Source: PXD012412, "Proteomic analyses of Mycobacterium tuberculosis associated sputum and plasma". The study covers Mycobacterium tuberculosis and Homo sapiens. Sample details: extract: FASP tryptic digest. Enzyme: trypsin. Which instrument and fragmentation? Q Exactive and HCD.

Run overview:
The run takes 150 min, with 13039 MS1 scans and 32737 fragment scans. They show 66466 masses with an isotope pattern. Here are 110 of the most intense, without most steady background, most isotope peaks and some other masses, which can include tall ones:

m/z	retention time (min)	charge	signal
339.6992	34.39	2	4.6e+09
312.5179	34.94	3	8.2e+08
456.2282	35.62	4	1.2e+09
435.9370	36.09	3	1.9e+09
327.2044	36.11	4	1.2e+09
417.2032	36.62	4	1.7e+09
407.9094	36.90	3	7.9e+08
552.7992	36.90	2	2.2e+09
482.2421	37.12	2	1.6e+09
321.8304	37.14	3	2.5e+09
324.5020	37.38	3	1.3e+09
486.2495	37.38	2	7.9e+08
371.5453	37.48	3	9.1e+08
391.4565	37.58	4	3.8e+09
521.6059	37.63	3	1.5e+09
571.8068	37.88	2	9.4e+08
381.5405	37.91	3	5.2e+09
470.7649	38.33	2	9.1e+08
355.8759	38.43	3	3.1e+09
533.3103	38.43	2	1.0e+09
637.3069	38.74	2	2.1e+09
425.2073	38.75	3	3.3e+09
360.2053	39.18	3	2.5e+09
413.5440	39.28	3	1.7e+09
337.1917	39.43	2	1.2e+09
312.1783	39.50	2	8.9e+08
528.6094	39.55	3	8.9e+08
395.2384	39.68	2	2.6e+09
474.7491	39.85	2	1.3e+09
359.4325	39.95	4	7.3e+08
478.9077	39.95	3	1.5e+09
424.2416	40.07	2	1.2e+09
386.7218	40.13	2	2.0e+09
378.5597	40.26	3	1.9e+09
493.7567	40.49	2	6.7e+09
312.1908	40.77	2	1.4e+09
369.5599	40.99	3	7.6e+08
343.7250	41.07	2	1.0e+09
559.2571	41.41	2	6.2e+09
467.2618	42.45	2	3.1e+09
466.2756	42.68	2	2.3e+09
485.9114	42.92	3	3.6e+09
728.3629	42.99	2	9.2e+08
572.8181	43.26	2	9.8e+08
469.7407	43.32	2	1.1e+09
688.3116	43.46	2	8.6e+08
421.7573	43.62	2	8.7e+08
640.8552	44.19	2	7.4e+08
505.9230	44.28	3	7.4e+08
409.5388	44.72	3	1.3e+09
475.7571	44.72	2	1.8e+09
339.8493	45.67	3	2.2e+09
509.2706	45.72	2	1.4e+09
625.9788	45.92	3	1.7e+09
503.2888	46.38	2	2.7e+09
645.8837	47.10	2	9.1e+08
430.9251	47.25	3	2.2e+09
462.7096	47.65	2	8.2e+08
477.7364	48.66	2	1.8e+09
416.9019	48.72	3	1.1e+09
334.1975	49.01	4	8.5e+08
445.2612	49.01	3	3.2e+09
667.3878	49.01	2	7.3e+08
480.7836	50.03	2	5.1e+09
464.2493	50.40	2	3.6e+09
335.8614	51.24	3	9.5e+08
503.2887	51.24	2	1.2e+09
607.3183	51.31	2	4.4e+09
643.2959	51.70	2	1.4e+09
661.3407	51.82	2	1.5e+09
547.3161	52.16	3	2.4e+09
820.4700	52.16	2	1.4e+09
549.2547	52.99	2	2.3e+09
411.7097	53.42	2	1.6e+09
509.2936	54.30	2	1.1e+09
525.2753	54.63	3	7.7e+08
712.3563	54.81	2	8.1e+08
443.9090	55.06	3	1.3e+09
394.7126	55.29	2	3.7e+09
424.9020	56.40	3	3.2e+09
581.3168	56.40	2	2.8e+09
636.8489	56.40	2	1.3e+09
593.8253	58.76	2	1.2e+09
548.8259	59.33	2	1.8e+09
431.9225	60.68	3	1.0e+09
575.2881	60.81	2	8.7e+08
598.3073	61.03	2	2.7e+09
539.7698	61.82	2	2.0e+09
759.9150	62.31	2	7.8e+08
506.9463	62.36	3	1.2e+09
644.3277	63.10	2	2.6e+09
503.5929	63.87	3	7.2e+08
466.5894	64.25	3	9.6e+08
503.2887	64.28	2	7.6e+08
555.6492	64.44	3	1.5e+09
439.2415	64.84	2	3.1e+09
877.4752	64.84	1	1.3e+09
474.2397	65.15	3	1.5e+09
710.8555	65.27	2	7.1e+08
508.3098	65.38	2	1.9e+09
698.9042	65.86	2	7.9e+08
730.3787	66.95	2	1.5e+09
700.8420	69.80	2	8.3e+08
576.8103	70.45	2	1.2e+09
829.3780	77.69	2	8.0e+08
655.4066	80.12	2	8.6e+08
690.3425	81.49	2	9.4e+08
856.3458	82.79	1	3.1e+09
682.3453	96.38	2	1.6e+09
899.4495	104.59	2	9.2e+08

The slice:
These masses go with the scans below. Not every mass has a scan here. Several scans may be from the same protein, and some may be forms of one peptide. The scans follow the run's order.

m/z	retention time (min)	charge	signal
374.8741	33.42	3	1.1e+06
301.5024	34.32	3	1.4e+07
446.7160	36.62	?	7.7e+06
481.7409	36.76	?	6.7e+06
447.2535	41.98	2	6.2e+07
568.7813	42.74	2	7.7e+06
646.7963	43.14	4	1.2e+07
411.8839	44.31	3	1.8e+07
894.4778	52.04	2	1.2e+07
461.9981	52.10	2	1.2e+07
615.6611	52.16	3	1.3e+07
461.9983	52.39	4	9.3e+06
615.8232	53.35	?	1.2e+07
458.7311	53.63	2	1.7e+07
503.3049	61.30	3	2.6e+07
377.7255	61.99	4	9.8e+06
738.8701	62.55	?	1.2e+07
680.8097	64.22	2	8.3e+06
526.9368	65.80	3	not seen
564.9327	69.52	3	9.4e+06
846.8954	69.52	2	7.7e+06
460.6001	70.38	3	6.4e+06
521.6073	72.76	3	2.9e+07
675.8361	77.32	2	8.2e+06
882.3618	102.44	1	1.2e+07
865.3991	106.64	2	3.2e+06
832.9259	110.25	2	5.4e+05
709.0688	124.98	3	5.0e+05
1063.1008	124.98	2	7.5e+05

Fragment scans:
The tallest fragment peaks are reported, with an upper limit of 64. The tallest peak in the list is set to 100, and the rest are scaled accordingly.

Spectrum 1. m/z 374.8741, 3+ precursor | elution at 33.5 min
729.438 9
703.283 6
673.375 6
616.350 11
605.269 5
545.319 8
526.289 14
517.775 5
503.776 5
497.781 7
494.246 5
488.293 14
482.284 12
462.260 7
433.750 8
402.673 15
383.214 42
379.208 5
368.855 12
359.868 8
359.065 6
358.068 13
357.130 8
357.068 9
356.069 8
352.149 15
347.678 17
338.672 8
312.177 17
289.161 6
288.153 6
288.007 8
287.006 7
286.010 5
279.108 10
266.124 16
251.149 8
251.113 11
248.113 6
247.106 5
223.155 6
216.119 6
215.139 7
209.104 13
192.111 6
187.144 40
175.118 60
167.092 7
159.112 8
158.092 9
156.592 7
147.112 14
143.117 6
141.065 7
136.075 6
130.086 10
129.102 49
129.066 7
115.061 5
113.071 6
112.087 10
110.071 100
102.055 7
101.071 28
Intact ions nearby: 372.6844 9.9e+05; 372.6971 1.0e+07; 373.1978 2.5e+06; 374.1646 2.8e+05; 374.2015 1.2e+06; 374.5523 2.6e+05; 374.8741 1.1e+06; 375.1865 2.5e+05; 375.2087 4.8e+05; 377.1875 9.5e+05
Proposed sequence: AGAH[+57.0215]LQGGAKR
Reliability: moderate
Protein: Glyceraldehyde-3-phosphate dehydrogenase (GAPDH, P04406), if the peptide is right
Marked peaks:
101.071	a2
110.071	immonium H
112.087	immonium R-NH3
129.066	b2
158.092	y1-NH3
175.118	y1
379.208	int AH[+57.0215]L
462.260	y8 2+
488.293	y5
497.781	y9 2+
517.775	y10-NH3 2+
526.289	y10 2+
616.350	y6
729.438	y7

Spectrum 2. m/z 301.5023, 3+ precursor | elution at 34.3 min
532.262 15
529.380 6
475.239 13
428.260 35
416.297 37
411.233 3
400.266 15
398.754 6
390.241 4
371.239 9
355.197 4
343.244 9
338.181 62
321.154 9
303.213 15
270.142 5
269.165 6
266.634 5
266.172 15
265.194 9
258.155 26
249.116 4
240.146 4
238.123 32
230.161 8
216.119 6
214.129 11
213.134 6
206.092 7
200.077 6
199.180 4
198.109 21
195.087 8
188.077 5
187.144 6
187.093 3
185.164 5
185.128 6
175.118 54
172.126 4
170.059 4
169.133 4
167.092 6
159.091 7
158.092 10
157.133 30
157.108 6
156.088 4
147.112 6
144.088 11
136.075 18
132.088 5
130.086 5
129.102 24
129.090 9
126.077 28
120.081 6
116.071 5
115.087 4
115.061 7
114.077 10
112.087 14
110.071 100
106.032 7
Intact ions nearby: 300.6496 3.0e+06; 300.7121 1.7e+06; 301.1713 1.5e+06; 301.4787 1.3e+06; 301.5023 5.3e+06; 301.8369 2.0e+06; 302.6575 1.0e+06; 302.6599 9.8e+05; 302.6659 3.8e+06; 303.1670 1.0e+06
Proposed sequence: RTLGHYR
Reliability: very high
Protein: Eosinophil peroxidase (EPX, P11678)
Marked peaks:
110.071	immonium H
112.087	immonium R-NH3
136.075	immonium Y
157.108	y1-H2O
158.092	y1-NH3
167.092	int GH-CO
175.118	y1
195.087	int GH
230.161	a2
238.123	y3 2+
240.146	b2-H2O
258.155	b2
266.634	y4 2+
321.154	y2-NH3
338.181	y2
343.244	a3
371.239	b3
400.266	a4
411.233	b4-NH3
428.260	b4
475.239	y3
532.262	y4

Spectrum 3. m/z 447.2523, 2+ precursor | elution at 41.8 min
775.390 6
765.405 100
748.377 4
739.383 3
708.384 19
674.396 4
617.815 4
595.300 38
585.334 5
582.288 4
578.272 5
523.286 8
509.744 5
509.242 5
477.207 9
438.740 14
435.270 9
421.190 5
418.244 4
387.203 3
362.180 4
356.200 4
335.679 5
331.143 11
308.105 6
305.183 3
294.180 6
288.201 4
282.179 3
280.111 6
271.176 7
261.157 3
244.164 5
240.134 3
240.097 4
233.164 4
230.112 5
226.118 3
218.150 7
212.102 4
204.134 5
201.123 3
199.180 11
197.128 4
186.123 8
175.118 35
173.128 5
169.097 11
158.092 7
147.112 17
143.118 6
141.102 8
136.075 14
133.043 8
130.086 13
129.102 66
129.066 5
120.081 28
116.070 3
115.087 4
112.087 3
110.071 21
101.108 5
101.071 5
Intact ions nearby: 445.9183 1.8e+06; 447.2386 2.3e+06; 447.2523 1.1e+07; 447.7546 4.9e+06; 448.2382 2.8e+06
Proposed sequence: KGIC[+57.0215]FIR
Reliability: very high
Protein: Transketolase (TKT, P29401)
Marked peaks:
101.108	a1
112.087	immonium R-NH3
120.081	immonium F
133.043	immonium C(cam)
158.092	y1-NH3
169.097	b2-NH3
175.118	y1
186.123	b2
233.164	int FI-CO
261.157	int FI
271.176	y2-NH3
280.111	int C[+57.0215]F-CO
282.179	b3-NH3
288.201	y2
308.105	int C[+57.0215]F
331.143	int GIC[+57.0215]
418.244	y3-NH3
421.190	int IC[+57.0215]F
435.270	y3
438.740	precursor-NH3 2+
578.272	y4-NH3
595.300	y4
708.384	y5
748.377	y6-NH3
765.405	y6

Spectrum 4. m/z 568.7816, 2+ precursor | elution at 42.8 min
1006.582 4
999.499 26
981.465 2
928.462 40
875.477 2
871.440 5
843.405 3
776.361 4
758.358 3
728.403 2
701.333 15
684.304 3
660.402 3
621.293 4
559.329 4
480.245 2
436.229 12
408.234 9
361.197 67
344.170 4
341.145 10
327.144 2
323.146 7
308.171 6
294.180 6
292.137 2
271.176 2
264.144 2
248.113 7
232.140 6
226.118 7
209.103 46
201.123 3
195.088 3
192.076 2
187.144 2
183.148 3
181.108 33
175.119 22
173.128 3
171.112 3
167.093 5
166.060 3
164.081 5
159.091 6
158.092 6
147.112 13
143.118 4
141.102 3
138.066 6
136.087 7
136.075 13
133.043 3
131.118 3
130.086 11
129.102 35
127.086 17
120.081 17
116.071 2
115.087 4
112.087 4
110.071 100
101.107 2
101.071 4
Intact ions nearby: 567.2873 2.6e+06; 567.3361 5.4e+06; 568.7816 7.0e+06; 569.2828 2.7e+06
Proposed sequence: HAGGLPQDWR
Reliability: very high
Protein: Mucin-5AC (MUC5AC, P98088)
Marked peaks:
101.071	immonium Q
110.071	immonium H
112.087	immonium R-NH3
143.118	int GL-CO
158.092	y1-NH3
159.091	immonium W
171.112	int GL
175.119	y1
181.108	a2
209.103	b2
226.118	int PQ
248.113	b3-H2O
323.146	b4
341.145	int PQD
344.170	y2-NH3
361.197	y2
408.234	a5
436.229	b5
684.304	y5-NH3
701.333	y5
758.358	b8-H2O
776.361	b8
871.440	y7
928.462	y8
999.499	y9

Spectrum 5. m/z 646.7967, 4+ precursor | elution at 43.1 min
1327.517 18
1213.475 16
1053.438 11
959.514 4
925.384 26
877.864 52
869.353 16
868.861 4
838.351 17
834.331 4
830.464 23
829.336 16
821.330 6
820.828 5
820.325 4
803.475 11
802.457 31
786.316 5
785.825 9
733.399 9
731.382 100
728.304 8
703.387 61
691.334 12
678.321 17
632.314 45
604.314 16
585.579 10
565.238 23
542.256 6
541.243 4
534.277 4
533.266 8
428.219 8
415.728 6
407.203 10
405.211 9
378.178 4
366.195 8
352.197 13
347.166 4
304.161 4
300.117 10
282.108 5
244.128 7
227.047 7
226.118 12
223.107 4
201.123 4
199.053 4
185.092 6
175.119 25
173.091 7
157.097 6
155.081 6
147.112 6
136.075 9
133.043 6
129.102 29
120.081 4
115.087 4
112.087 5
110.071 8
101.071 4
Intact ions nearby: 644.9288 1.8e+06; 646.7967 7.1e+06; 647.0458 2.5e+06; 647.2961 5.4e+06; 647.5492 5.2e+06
Proposed sequence: SYRPGAVVPSDKNC[+57.0215]QSC[+57.0215]LC[+57.0215]TER
Reliability: very high
Protein: Mucin-5AC (MUC5AC, P98088)
Marked peaks:
101.071	immonium Q
112.087	immonium R-NH3
133.043	immonium C(cam)
136.075	immonium Y
155.081	int PG
157.097	int PS-CO
175.119	y1
185.092	int PS
223.107	a2
226.118	int PGA
244.128	int DK
282.108	int PSD-H2O
300.117	int PSD
304.161	y2
366.195	b7 2+
405.211	y3
407.203	b3
415.728	b8 2+
542.256	int PSDKN
565.238	y4
585.579	y14 3+
632.314	b6
678.321	y5
703.387	a7
728.304	y11 2+
731.382	b7
785.825	y12 2+
820.325	y13-H2O 2+
820.828	y13-NH3 2+
821.330	y6-NH3
829.336	y13 2+
838.351	y6
868.861	y14-H2O 2+
869.353	y14-NH3 2+
877.864	y14 2+
925.384	y7
1053.438	y8
1213.475	y9
1327.517	y10

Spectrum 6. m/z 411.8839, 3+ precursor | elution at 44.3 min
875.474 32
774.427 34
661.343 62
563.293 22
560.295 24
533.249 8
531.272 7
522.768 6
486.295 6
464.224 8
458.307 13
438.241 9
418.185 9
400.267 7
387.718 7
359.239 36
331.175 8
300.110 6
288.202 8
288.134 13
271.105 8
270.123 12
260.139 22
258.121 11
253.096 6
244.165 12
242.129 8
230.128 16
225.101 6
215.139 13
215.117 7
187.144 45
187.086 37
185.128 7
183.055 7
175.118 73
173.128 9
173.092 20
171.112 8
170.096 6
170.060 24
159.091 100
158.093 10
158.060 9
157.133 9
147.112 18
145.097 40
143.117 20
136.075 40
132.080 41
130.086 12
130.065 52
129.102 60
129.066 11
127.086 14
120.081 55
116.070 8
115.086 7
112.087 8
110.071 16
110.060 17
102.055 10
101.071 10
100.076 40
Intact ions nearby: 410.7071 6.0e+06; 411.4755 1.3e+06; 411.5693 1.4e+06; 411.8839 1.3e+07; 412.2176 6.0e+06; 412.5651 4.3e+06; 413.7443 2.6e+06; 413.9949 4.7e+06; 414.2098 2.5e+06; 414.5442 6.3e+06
Proposed sequence: ATWTLTC[+57.0215]RPK
Reliability: very high
Protein: Mucin-5AC (MUC5AC, P98088)
Marked peaks:
112.087	immonium R-NH3
129.102	y1-H2O
130.086	y1-NH3
145.097	a2
147.112	y1
159.091	immonium W
173.092	b2
244.165	y2
331.175	y5 2+
387.718	y6 2+
400.267	y3
418.185	int TC[+57.0215]R
438.241	y7 2+
522.768	y8-NH3 2+
531.272	int LTC[+57.0215]R
560.295	y4
661.343	y5
774.427	y6
875.474	y7

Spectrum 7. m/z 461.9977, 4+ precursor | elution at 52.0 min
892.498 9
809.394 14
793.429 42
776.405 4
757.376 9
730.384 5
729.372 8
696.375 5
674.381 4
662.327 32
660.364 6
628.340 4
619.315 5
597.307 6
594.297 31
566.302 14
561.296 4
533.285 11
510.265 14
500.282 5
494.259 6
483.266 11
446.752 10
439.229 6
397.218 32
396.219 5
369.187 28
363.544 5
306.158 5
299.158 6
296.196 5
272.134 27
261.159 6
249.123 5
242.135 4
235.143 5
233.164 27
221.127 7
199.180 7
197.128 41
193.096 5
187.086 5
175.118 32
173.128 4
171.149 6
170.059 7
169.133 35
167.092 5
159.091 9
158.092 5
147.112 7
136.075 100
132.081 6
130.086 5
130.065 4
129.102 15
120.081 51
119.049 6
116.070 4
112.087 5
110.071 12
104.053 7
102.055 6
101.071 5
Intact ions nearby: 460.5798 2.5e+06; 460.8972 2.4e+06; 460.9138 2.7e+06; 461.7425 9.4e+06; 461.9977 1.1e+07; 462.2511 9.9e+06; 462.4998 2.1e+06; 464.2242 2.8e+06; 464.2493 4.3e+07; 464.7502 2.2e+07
Proposed sequence: RDPPQYPVVPVH[+57.0215]LDR
Reliability: low
Alternative assignments: RDPPQYPVVPVHLD[+57.0215]R - very low
Protein: Non-secretory ribonuclease (RNASE2, P10153), if the peptide is right
Marked peaks (first sequence):
101.071	immonium Q
110.071	immonium H
112.087	immonium R-NH3
136.075	immonium Y
158.092	y1-NH3
169.133	int PV-CO
175.118	y1
197.128	int PV
272.134	b2
296.196	int PVV
299.158	y4 2+
363.544	y9 3+
369.187	b3
397.218	y6 2+
446.752	y7 2+
566.302	b10-H2O 2+
594.297	b5
597.307	y4
619.315	int PVH[+57.0215]LD
696.375	y5
730.384	y12-NH3 2+
776.405	y6-NH3
793.429	y6
892.498	y7

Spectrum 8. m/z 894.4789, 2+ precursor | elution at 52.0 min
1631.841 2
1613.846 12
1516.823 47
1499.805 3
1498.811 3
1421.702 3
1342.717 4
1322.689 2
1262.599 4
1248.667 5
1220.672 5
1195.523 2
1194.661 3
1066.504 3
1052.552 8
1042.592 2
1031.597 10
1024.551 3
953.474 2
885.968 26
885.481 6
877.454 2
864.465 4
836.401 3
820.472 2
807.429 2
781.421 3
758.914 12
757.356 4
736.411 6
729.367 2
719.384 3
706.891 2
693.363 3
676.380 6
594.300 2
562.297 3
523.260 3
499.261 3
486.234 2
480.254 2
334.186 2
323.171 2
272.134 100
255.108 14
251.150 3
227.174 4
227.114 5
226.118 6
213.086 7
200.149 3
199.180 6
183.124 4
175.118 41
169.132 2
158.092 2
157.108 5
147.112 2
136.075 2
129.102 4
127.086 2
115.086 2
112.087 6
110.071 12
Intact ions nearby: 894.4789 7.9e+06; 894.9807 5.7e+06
Proposed sequence: RDPPQYPVVPVHLDR
Reliability: very high
Protein: Non-secretory ribonuclease (RNASE2, P10153)
Marked peaks:
110.071	immonium H
112.087	immonium R-NH3
136.075	immonium Y
157.108	y1-H2O
158.092	y1-NH3
175.118	y1
213.086	int DP
226.118	int PQ
251.150	int HL
255.108	b2-NH3
272.134	b2
323.171	int PPQ
334.186	int PVH
486.234	int PPQY
523.260	y4-NH3
562.297	int PVHLD
594.300	b5
693.363	b12 2+
719.384	y6-NH3
729.367	a6
736.411	y6
757.356	b6
758.914	y13 2+
807.429	b14 2+
836.401	b7-H2O
885.481	precursor-H2O 2+
885.968	precursor-NH3 2+
953.474	b8
1024.551	a9
1031.597	y9
1052.552	b9
1194.661	y10
1220.672	a11
1248.667	b11
1498.811	b13
1499.805	y13-NH3
1516.823	y13
1613.846	b14
1631.841	y14

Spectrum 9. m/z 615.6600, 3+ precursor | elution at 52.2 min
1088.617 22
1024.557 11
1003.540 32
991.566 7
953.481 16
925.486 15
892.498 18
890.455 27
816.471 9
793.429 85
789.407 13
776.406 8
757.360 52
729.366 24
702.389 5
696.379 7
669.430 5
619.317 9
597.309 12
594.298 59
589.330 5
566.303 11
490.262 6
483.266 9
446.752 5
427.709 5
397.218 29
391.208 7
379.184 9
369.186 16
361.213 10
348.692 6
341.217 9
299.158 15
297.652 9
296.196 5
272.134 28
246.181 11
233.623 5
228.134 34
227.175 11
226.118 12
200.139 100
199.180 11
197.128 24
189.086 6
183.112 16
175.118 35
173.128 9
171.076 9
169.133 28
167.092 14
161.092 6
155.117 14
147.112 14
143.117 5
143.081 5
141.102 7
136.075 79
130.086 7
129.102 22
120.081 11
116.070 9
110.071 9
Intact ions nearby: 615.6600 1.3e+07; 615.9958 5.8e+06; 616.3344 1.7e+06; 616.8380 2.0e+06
Against scan 8, this peptide measures about 57.01 Da heavier. Recurring here: that scan's b2, b5, b6, b8 and y1. Shifted by that mass: scan 8's y6 to 793.429, y9 to 1088.617.
Proposed sequence: RDPPQYPVVPVH[+57.0215]LDR
Reliability: low
Alternative assignments: RDPPQYPVVPVHLD[+57.0215]R - very low
Protein: Non-secretory ribonuclease (RNASE2, P10153), if the peptide is right
Marked peaks (first sequence):
110.071	immonium H
136.075	immonium Y
169.133	int PV-CO
175.118	y1
197.128	int PV
226.118	int PQ
233.623	b4 2+
272.134	b2
296.196	int PVV
297.652	b5 2+
299.158	y4 2+
348.692	y5 2+
369.186	b3
379.184	b6 2+
391.208	int PVH[+57.0215]
397.218	y6 2+
427.709	b7 2+
446.752	y7 2+
566.303	b10-H2O 2+
594.298	b5
597.309	y4
619.317	int PVH[+57.0215]LD
696.379	y5
729.366	a6
757.360	b6
776.406	y6-NH3
793.429	y6
892.498	y7
925.486	a8
953.481	b8
991.566	y8
1088.617	y9

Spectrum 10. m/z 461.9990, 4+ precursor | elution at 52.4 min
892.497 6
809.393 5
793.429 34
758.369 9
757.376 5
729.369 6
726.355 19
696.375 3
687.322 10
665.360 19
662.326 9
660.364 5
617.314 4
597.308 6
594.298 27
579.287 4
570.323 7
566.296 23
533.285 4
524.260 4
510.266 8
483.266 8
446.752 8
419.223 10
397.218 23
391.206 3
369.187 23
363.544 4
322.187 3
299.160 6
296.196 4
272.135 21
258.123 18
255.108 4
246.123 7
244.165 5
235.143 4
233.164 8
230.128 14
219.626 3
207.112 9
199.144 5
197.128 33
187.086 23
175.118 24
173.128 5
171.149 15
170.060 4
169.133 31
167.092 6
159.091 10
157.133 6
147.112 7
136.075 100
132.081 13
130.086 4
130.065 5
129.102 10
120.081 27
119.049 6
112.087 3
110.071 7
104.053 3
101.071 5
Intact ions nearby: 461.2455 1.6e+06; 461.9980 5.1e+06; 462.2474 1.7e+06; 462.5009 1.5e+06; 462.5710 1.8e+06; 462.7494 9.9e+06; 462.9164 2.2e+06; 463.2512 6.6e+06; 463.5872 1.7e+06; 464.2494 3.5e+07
Against scan 8, the neutral mass is about 57.02 Da heavier. The peaks in common include scan 8's b2, b5 and y1. Shifted by that mass: that scan's y6 to 793.429.
Proposed sequence: RDPPQYPVVPVH[+57.0215]LDR
Reliability: low
Alternative assignments: RDPPQYPVVPVHLD[+57.0215]R - very low
Protein: Non-secretory ribonuclease (RNASE2, P10153), if the peptide is right
Marked peaks (first sequence):
101.071	immonium Q
110.071	immonium H
112.087	immonium R-NH3
136.075	immonium Y
169.133	int PV-CO
171.149	int VV-CO
175.118	y1
197.128	int PV
199.144	int VV
255.108	b2-NH3
272.135	b2
296.196	int PVV
299.160	y4 2+
363.544	y9 3+
369.187	b3
391.206	int PVH[+57.0215]
397.218	y6 2+
446.752	y7 2+
566.296	b10-H2O 2+
594.298	b5
597.308	y4
696.375	y5
793.429	y6
892.497	y7

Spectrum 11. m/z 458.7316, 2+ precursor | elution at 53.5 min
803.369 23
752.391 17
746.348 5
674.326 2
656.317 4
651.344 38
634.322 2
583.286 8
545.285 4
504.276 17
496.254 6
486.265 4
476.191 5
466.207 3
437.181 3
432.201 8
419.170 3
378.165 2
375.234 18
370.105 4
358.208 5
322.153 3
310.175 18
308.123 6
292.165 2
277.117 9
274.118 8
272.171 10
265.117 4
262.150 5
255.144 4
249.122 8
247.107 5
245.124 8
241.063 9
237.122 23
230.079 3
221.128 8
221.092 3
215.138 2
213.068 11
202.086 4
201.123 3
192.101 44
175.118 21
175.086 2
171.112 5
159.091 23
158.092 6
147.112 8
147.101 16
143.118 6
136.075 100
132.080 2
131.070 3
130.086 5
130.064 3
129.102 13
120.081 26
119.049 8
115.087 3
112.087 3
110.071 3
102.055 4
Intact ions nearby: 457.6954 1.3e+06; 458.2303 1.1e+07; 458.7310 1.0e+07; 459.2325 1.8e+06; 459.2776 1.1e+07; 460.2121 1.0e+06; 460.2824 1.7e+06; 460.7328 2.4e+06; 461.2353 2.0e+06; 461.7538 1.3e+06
Proposed sequence: IGYSWYK
Reliability: very high
Protein: Cell adhesion molecule CEACAM6 (CEACAM6, P40199)
Marked peaks:
129.102	y1-H2O
130.086	y1-NH3
136.075	immonium Y
143.118	a2
147.112	y1
159.091	immonium W
171.112	b2
292.165	y2-H2O
308.123	int GYS
310.175	y2
419.170	int YSW-H2O
437.181	int YSW
496.254	y3
583.286	y4
746.348	y5
803.369	y6
Likely co-fragmented peptide: YTFELSR [z=2] - y1 175.118, y2 262.150, b2 265.117, y3 375.234, y4 504.276, y5 651.344, y6 752.391

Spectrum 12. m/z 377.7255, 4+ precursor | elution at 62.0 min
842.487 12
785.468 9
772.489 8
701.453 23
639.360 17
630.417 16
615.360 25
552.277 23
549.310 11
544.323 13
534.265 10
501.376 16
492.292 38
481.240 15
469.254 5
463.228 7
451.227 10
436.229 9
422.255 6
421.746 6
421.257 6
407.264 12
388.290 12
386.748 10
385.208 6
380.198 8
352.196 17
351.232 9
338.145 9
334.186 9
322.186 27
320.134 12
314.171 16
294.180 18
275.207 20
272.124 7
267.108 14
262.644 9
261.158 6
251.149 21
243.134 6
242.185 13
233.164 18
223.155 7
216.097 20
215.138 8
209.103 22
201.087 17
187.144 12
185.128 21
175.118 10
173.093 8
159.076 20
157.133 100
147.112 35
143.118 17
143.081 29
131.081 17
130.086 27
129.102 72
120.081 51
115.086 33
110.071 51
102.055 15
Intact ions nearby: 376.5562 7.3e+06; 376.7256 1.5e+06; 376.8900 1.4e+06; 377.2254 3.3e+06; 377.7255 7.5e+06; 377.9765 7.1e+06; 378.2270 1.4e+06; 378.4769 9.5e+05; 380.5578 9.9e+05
Proposed sequence: TLHEALAAAELLKK
Reliability: very high
Protein: Transketolase (TKT, P29401)
Marked peaks:
102.055	immonium E
110.071	immonium H
129.102	y1-H2O
130.086	y1-NH3
147.112	y1
187.144	a2
215.138	b2
272.124	int AAE
275.207	y2
314.171	int EAL
320.134	int HEA-H2O
334.186	b3-H2O
338.145	int HEA
351.232	y6 2+
352.196	b3
385.208	int EALA
386.748	y7 2+
388.290	y3
451.227	int LHEA
463.228	b4-H2O
481.240	b4
501.376	y4
534.265	b5-H2O
552.277	b5
630.417	y5
701.453	y6
772.489	y7

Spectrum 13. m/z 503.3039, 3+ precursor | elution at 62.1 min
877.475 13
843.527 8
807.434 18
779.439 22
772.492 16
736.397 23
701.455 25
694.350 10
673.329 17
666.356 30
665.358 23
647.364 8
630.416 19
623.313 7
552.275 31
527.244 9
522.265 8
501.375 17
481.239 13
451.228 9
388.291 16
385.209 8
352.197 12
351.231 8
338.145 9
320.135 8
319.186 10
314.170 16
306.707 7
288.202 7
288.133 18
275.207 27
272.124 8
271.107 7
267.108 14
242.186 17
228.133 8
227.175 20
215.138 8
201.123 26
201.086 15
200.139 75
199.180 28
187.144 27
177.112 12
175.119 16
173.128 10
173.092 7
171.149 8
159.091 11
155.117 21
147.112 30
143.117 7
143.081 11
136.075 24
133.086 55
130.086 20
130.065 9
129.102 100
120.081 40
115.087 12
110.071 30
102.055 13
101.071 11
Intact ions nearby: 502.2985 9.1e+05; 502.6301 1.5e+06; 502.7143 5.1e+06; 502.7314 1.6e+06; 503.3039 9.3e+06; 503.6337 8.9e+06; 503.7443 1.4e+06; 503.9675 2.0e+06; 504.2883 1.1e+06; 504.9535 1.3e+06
Same neutral mass as scan 12, in a different charge state and at about the same time. Recurring here: scan 12's y1, y2, y3, y4, y5, y6, y6 2+ and y7.
Proposed sequence: TLHEALAAAELLKK
Reliability: high
Protein: Transketolase (TKT, P29401)
Marked peaks:
102.055	immonium E
110.071	immonium H
129.102	y1-H2O
130.086	y1-NH3
147.112	y1
187.144	a2
215.138	b2
272.124	int AAE
275.207	y2
306.707	y5-H2O 2+
314.170	int EAL
320.135	int HEA-H2O
338.145	int HEA
351.231	y6 2+
352.197	b3
385.209	int EALA
388.291	y3
451.228	int LHEA
481.239	b4
501.375	y4
552.275	b5
630.416	y5
665.358	b6
701.455	y6
736.397	b7
772.492	y7
779.439	a8
807.434	b8
843.527	y8

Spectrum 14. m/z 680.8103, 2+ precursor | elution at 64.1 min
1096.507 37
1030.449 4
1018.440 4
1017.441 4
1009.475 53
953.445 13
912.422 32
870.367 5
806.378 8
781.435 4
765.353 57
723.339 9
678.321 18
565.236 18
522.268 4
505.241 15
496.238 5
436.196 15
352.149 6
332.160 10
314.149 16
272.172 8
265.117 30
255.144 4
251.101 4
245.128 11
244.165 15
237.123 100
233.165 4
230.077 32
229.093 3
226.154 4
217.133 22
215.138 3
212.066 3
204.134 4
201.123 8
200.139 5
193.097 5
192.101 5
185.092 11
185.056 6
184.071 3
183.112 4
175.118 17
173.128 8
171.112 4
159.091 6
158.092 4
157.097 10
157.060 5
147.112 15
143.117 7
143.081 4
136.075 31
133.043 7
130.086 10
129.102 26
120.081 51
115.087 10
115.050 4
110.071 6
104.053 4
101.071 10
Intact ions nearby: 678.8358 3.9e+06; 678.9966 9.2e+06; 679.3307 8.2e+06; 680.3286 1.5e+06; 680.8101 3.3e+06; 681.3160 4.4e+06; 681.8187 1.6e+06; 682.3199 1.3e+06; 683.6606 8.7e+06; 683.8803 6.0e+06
Proposed sequence: TYSPFSLETC[+57.0215]R
Reliability: very high
Protein: Grancalcin (GCA, P28676)
Marked peaks:
120.081	immonium F
133.043	immonium C(cam)
136.075	immonium Y
157.097	int SP-CO
158.092	y1-NH3
173.128	int SL-CO
175.118	y1
183.112	int SL-H2O
185.092	int SP
201.123	int SL
217.133	int PF-CO
237.123	a2
245.128	int PF
251.101	int YS
265.117	b2
314.149	int SPF-H2O
332.160	int SPF
352.149	b3
436.196	y3
496.238	y8-H2O 2+
505.241	y8 2+
565.236	y4
678.321	y5
765.353	y6
912.422	y7
1009.475	y8
1096.507	y9

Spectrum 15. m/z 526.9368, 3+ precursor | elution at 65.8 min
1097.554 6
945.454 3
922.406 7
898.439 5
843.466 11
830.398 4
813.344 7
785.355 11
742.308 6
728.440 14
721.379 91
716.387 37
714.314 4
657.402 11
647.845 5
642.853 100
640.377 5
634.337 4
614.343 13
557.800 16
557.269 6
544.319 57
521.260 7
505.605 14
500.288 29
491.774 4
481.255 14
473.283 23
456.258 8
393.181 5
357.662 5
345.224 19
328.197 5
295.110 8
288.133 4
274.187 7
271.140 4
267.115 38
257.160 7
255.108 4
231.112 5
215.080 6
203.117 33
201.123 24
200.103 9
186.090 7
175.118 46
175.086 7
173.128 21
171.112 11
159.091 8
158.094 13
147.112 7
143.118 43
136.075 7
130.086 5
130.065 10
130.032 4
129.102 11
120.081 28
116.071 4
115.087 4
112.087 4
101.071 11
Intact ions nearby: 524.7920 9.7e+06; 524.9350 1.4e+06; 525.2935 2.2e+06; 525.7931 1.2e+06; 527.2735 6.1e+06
Proposed sequence: M[+15.9949]FGIDRDAIAQAVR
Reliability: very high
Protein: Transketolase (TKT, P29401)
Marked peaks:
101.071	immonium Q
112.087	immonium R-NH3
120.081	immonium F
143.118	int GI-CO
158.094	y1-NH3
171.112	int GI
175.118	y1
200.103	int AQ
231.112	b2-CH4SO
257.160	y2-NH3
267.115	a2
271.140	int AQA
274.187	y2
288.133	b3-CH4SO
295.110	b2
328.197	y3-NH3
345.224	y3
456.258	y4-NH3
473.283	y4
491.774	y9-NH3 2+
500.288	y9 2+
505.605	precursor-CH4SO 3+
521.260	precursor-NH3 3+
544.319	y5
557.800	y10 2+
614.343	y11 2+
634.337	y12-NH3 2+
640.377	y6-NH3
642.853	y12 2+
657.402	y6
716.387	y13 2+
728.440	y7
843.466	y8
922.406	b8

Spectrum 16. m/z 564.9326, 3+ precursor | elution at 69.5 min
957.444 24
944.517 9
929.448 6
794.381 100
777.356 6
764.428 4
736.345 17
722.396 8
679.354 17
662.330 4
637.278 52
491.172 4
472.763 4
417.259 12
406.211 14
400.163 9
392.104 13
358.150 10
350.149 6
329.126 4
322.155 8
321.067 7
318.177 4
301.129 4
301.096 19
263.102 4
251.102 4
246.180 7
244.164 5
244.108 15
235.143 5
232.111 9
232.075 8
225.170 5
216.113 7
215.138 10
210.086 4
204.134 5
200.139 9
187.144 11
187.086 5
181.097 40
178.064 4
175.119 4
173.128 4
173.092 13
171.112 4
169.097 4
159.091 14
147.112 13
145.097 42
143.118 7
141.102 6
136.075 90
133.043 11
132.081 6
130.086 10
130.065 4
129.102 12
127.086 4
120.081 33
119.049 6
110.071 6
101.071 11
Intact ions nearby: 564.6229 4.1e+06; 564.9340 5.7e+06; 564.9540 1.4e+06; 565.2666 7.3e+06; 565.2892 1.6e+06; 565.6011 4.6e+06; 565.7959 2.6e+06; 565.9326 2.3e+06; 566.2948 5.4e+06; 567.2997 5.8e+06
Proposed sequence: RIFFDDYVAC[+57.0215]C[+57.0215]VK
Reliability: very high
Protein: Grancalcin (GCA, P28676)
Marked peaks:
120.081	immonium F
127.086	b2-NH3 2+
129.102	y1-H2O
130.086	y1-NH3
133.043	immonium C(cam)
136.075	immonium Y
143.118	int VA-CO
147.112	y1
171.112	int VA
232.075	int AC[+57.0215]
246.180	y2
263.102	int FD
321.067	int C[+57.0215]C[+57.0215]
392.104	int AC[+57.0215]C[+57.0215]
406.211	y3
417.259	b3
491.172	int VAC[+57.0215]C[+57.0215]
637.278	y5
662.330	b5-NH3
679.354	b5
736.345	y6
777.356	b6-NH3
794.381	b6
929.448	a7
957.444	b7

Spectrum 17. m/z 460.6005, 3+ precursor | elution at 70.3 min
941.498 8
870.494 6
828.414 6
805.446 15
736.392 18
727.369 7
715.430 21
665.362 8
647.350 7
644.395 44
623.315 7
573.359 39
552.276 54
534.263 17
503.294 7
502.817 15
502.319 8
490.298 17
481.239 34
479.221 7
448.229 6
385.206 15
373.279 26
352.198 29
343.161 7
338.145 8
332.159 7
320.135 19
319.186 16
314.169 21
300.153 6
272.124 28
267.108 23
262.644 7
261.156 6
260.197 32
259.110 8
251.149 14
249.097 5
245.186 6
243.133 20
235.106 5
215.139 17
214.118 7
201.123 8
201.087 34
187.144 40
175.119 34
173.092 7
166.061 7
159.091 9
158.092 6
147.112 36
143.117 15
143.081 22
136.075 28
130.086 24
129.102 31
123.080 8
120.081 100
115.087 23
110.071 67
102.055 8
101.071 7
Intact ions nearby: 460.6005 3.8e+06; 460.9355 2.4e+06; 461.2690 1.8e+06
Against scan 12, the neutral mass is about 128.09 Da lighter. Shared peaks include that scan's b2, b3, b4, b5 and y1. Shifted by that mass: scan 12's y3 to 260.197 (y2 here), y4 to 373.279 (y3 here), y5 to 502.319 (y4 here), y6 to 573.359 (y5 here), y7 to 644.395 (y6 here).
Proposed sequence: TLHEALAAAELLK
Reliability: very high
Protein: Transketolase (TKT, P29401)
Marked peaks:
102.055	immonium E
110.071	immonium H
115.087	int AA-CO
129.102	y1-H2O
130.086	y1-NH3
143.081	int AA
147.112	y1
173.092	int EA-CO
187.144	y3 2+
201.087	int EA
214.118	int AAA
215.139	b2
243.133	int EL
249.097	int HE-H2O
251.149	int LH
260.197	y2
267.108	int HE
272.124	int AAE
314.169	int EAL
320.135	int HEA-H2O
338.145	int HEA
343.161	int AAAE
352.198	b3
373.279	y3
385.206	int EALA
481.239	b4
502.319	y4
534.263	b5-H2O
552.276	b5
573.359	y5
644.395	y6
647.350	b6-H2O
665.362	b6
715.430	y7
736.392	b7

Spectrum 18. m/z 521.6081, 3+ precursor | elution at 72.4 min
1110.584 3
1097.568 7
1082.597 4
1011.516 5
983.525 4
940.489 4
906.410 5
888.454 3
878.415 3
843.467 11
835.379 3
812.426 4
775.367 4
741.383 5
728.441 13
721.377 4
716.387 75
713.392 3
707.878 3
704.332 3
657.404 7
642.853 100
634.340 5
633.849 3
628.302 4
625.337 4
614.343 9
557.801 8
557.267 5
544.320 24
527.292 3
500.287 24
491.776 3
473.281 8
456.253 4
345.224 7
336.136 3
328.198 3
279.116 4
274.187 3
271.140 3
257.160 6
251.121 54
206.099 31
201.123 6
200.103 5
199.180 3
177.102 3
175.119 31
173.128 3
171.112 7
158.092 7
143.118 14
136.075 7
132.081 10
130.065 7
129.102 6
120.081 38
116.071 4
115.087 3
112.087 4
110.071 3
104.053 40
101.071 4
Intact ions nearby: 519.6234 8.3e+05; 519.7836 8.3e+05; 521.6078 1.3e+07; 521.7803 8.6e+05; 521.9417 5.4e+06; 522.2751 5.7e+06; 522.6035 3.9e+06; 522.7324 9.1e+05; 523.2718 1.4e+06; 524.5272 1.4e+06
Against scan 15, the neutral mass is about 15.99 Da lighter. The peaks in common include that scan's y6, y7, y8, y9 2+, y10 2+, y11 2+, y12 2+ and y13 2+. Moved by the same mass: scan 15's b8 to 906.410.
Proposed sequence: MFGIDRDAIAQAVR
Reliability: very high
Protein: Transketolase (TKT, P29401)
Marked peaks:
101.071	immonium Q
104.053	immonium M
112.087	immonium R-NH3
120.081	immonium F
143.118	int GI-CO
158.092	y1-NH3
171.112	int GI
175.119	y1
200.103	int AQ
251.121	a2
257.160	y2-NH3
271.140	int AQA
274.187	y2
279.116	b2
328.198	y3-NH3
336.136	b3
345.224	y3
456.253	y4-NH3
473.281	y4
491.776	y9-NH3 2+
500.287	y9 2+
527.292	y5-NH3
544.320	y5
557.801	y10 2+
614.343	y11 2+
633.849	y12-H2O 2+
634.340	y12-NH3 2+
642.853	y12 2+
657.404	y6
707.878	y13-NH3 2+
716.387	y13 2+
728.441	y7
835.379	b7
843.467	y8
878.415	a8
906.410	b8
1097.568	y10-NH3

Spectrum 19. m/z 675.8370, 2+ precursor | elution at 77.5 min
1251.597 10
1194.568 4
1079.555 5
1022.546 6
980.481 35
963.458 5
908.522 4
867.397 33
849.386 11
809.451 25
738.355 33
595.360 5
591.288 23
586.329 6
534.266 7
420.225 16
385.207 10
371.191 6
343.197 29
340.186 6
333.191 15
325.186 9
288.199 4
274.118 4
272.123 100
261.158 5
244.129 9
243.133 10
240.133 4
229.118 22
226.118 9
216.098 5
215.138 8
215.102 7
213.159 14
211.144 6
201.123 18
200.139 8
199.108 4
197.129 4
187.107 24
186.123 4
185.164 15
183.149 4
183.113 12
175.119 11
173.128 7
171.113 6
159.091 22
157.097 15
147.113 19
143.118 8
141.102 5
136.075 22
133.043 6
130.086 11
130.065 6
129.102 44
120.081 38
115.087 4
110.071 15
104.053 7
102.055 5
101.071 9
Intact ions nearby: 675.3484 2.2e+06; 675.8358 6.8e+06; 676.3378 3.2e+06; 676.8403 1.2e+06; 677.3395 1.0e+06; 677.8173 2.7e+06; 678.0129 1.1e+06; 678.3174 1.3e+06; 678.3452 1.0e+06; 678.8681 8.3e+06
Proposed sequence: VGDVLEFGNSWK
Reliability: very high
Protein: Mucin-5AC (MUC5AC, P98088)
Marked peaks:
102.055	immonium E
120.081	immonium F
129.102	a2
130.086	y1-NH3
147.113	y1
157.097	b2
159.091	immonium W
185.164	int VL-CO
187.107	int DV-CO
213.159	int VL
215.102	int DV
215.138	int LE-CO
243.133	int LE
244.129	a3
272.123	b3
274.118	int SW
333.191	y2
343.197	a4
371.191	b4
385.207	int GDVL
420.225	y3
534.266	y4
591.288	y5
738.355	y6
849.386	y7-H2O
867.397	y7
963.458	y8-NH3
980.481	y8
1079.555	y9
1194.568	y10
1251.597	y11

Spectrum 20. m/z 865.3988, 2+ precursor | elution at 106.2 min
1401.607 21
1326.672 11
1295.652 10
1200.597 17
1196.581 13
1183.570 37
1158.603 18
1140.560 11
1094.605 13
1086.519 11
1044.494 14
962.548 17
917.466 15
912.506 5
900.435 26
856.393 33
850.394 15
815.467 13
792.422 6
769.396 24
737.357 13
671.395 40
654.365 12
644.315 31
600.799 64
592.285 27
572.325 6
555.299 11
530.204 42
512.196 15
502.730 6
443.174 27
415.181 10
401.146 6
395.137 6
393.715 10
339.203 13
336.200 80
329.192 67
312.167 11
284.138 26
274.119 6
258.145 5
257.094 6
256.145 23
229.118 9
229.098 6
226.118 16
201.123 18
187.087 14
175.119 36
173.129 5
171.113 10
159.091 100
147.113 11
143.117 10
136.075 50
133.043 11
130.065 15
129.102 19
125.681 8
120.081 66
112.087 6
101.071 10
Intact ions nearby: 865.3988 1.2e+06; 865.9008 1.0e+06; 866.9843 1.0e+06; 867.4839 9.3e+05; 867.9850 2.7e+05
Proposed sequence: C[+39.9949]LWSPWMDVSRPGR
Reliability: moderate
Protein: Mucin-5AC (MUC5AC, P98088), if the peptide is right
Marked peaks:
112.087	immonium R-NH3
159.091	immonium W
175.119	y1
229.098	a2
256.145	int PW-CO
257.094	b2
274.119	int WS
284.138	int PW
312.167	y3-NH3
329.192	y3
393.715	y7 2+
415.181	a3
443.174	b3
512.196	b4-H2O
530.204	b4
555.299	y5-NH3
572.325	y5
592.285	y10-NH3 2+
600.799	y10 2+
644.315	y11 2+
654.365	y6-NH3
671.395	y6
737.357	y12 2+
769.396	y7-NH3
856.393	precursor-H2O 2+
900.435	y8-NH3
917.466	y8
1086.519	y9-NH3
1183.570	y10-NH3
1200.597	y10
1401.607	b11

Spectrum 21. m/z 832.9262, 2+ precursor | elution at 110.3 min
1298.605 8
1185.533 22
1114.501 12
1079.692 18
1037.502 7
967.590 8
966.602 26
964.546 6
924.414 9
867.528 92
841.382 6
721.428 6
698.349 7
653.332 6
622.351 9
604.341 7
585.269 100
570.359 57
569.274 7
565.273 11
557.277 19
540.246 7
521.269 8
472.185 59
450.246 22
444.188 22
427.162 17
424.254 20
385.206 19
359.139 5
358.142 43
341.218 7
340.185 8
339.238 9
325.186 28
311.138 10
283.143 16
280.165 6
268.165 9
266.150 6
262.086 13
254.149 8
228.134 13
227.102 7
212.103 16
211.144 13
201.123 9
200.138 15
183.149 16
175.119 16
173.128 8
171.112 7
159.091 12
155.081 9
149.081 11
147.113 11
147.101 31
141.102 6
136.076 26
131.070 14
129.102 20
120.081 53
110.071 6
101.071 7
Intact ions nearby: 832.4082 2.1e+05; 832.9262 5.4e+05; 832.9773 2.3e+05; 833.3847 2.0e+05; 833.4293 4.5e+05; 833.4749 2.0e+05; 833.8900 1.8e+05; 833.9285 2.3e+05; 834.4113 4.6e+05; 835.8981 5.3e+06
Proposed sequence: VGPLLAC[+57.0215]LFEN[+0.9840]QFR
Reliability: high
Protein: Eosinophil peroxidase (EPX, P11678)
Marked peaks:
101.071	immonium Q
120.081	immonium F
129.102	a2
175.119	y1
254.149	b3
450.246	y3
565.273	y4
841.382	y6
1114.501	y8
1185.533	y9
1298.605	y10

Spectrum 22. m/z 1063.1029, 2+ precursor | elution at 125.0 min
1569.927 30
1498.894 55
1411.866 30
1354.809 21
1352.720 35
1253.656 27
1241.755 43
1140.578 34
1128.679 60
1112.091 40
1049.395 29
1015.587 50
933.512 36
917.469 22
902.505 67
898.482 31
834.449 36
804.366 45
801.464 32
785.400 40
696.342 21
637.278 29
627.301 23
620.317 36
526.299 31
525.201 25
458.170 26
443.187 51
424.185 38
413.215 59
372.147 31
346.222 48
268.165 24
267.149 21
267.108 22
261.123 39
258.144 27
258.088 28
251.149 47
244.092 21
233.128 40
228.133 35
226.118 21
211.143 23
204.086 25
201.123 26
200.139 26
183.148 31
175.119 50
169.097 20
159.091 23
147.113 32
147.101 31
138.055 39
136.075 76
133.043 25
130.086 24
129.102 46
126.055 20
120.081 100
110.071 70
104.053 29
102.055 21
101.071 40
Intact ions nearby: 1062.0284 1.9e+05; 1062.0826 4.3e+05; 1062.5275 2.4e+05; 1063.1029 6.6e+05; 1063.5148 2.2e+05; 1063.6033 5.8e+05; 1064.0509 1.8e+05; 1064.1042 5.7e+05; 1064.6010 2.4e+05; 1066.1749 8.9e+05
Proposed sequence: NEQALASGLILITGGIVATAGR
Reliability: very high
Protein: Cytochrome b-245 light chain (CYBA, P13498)
Marked peaks:
101.071	immonium Q
102.055	immonium E
175.119	y1
228.133	int GGI
244.092	b2
258.144	int SGL
372.147	b3
443.187	b4
801.464	y9
902.505	y10
1015.587	y11
1128.679	y12
1241.755	y13
1411.866	y15
1498.894	y16
1569.927	y17

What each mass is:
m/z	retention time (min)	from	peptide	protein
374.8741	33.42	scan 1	AGAH[+57.0215]LQGGAKR (uncertain)	GAPDH, if the peptide is right
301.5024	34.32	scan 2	RTLGHYR	EPX
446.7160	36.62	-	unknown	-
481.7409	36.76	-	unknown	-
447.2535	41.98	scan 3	KGIC[+57.0215]FIR	TKT
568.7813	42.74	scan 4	HAGGLPQDWR	MUC5AC
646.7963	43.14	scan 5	SYRPGAVVPSDKNC[+57.0215]QSC[+57.0215]LC[+57.0215]TER	MUC5AC
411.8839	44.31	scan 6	ATWTLTC[+57.0215]RPK	MUC5AC
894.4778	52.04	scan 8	RDPPQYPVVPVHLDR	RNASE2
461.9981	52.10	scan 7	RDPPQYPVVPVH[+57.0215]LDR (uncertain)	RNASE2, if the peptide is right
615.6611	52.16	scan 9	RDPPQYPVVPVH[+57.0215]LDR (uncertain)	RNASE2, if the peptide is right
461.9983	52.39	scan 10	RDPPQYPVVPVH[+57.0215]LDR (uncertain)	RNASE2, if the peptide is right
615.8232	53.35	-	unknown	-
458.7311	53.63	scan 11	IGYSWYK	CEACAM6
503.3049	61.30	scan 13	TLHEALAAAELLKK	TKT
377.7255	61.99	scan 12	TLHEALAAAELLKK	TKT
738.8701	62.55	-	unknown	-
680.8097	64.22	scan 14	TYSPFSLETC[+57.0215]R	GCA
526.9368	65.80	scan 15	M[+15.9949]FGIDRDAIAQAVR	TKT
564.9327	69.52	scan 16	RIFFDDYVAC[+57.0215]C[+57.0215]VK	GCA
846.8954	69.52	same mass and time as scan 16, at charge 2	RIFFDDYVAC[+57.0215]C[+57.0215]VK	GCA
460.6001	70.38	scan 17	TLHEALAAAELLK	TKT
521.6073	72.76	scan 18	MFGIDRDAIAQAVR	TKT
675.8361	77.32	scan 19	VGDVLEFGNSWK	MUC5AC
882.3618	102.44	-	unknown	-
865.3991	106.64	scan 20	C[+39.9949]LWSPWMDVSRPGR (uncertain)	MUC5AC, if the peptide is right
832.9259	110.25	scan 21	VGPLLAC[+57.0215]LFEN[+0.9840]QFR	EPX
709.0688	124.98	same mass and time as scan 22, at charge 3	NEQALASGLILITGGIVATAGR	CYBA
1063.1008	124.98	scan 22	NEQALASGLILITGGIVATAGR	CYBA

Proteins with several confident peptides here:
- Scans 2 and 21: 2 peptides of Eosinophil peroxidase (EPX, P11678). These scans cover residues 446-452 and 629-642 of its 715 residues.
- Scans 3, 12, 13, 15, 17 and 18: 4 peptides of Transketolase (TKT, P29401). These scans cover residues 465-471, 511-524 and 604-617 of its 623 residues.
- Scans 4, 5, 6 and 19: 4 peptides of Mucin-5AC (MUC5AC, P98088). These scans cover residues 320-329, 1055-1066, 1243-1264 and 5304-5313 of its 5654 residues. Scan 20 may belong here too.
- Scans 14 and 16: 2 peptides of Grancalcin (GCA, P28676). These scans cover residues 85-95 and 172-184 of its 217 residues.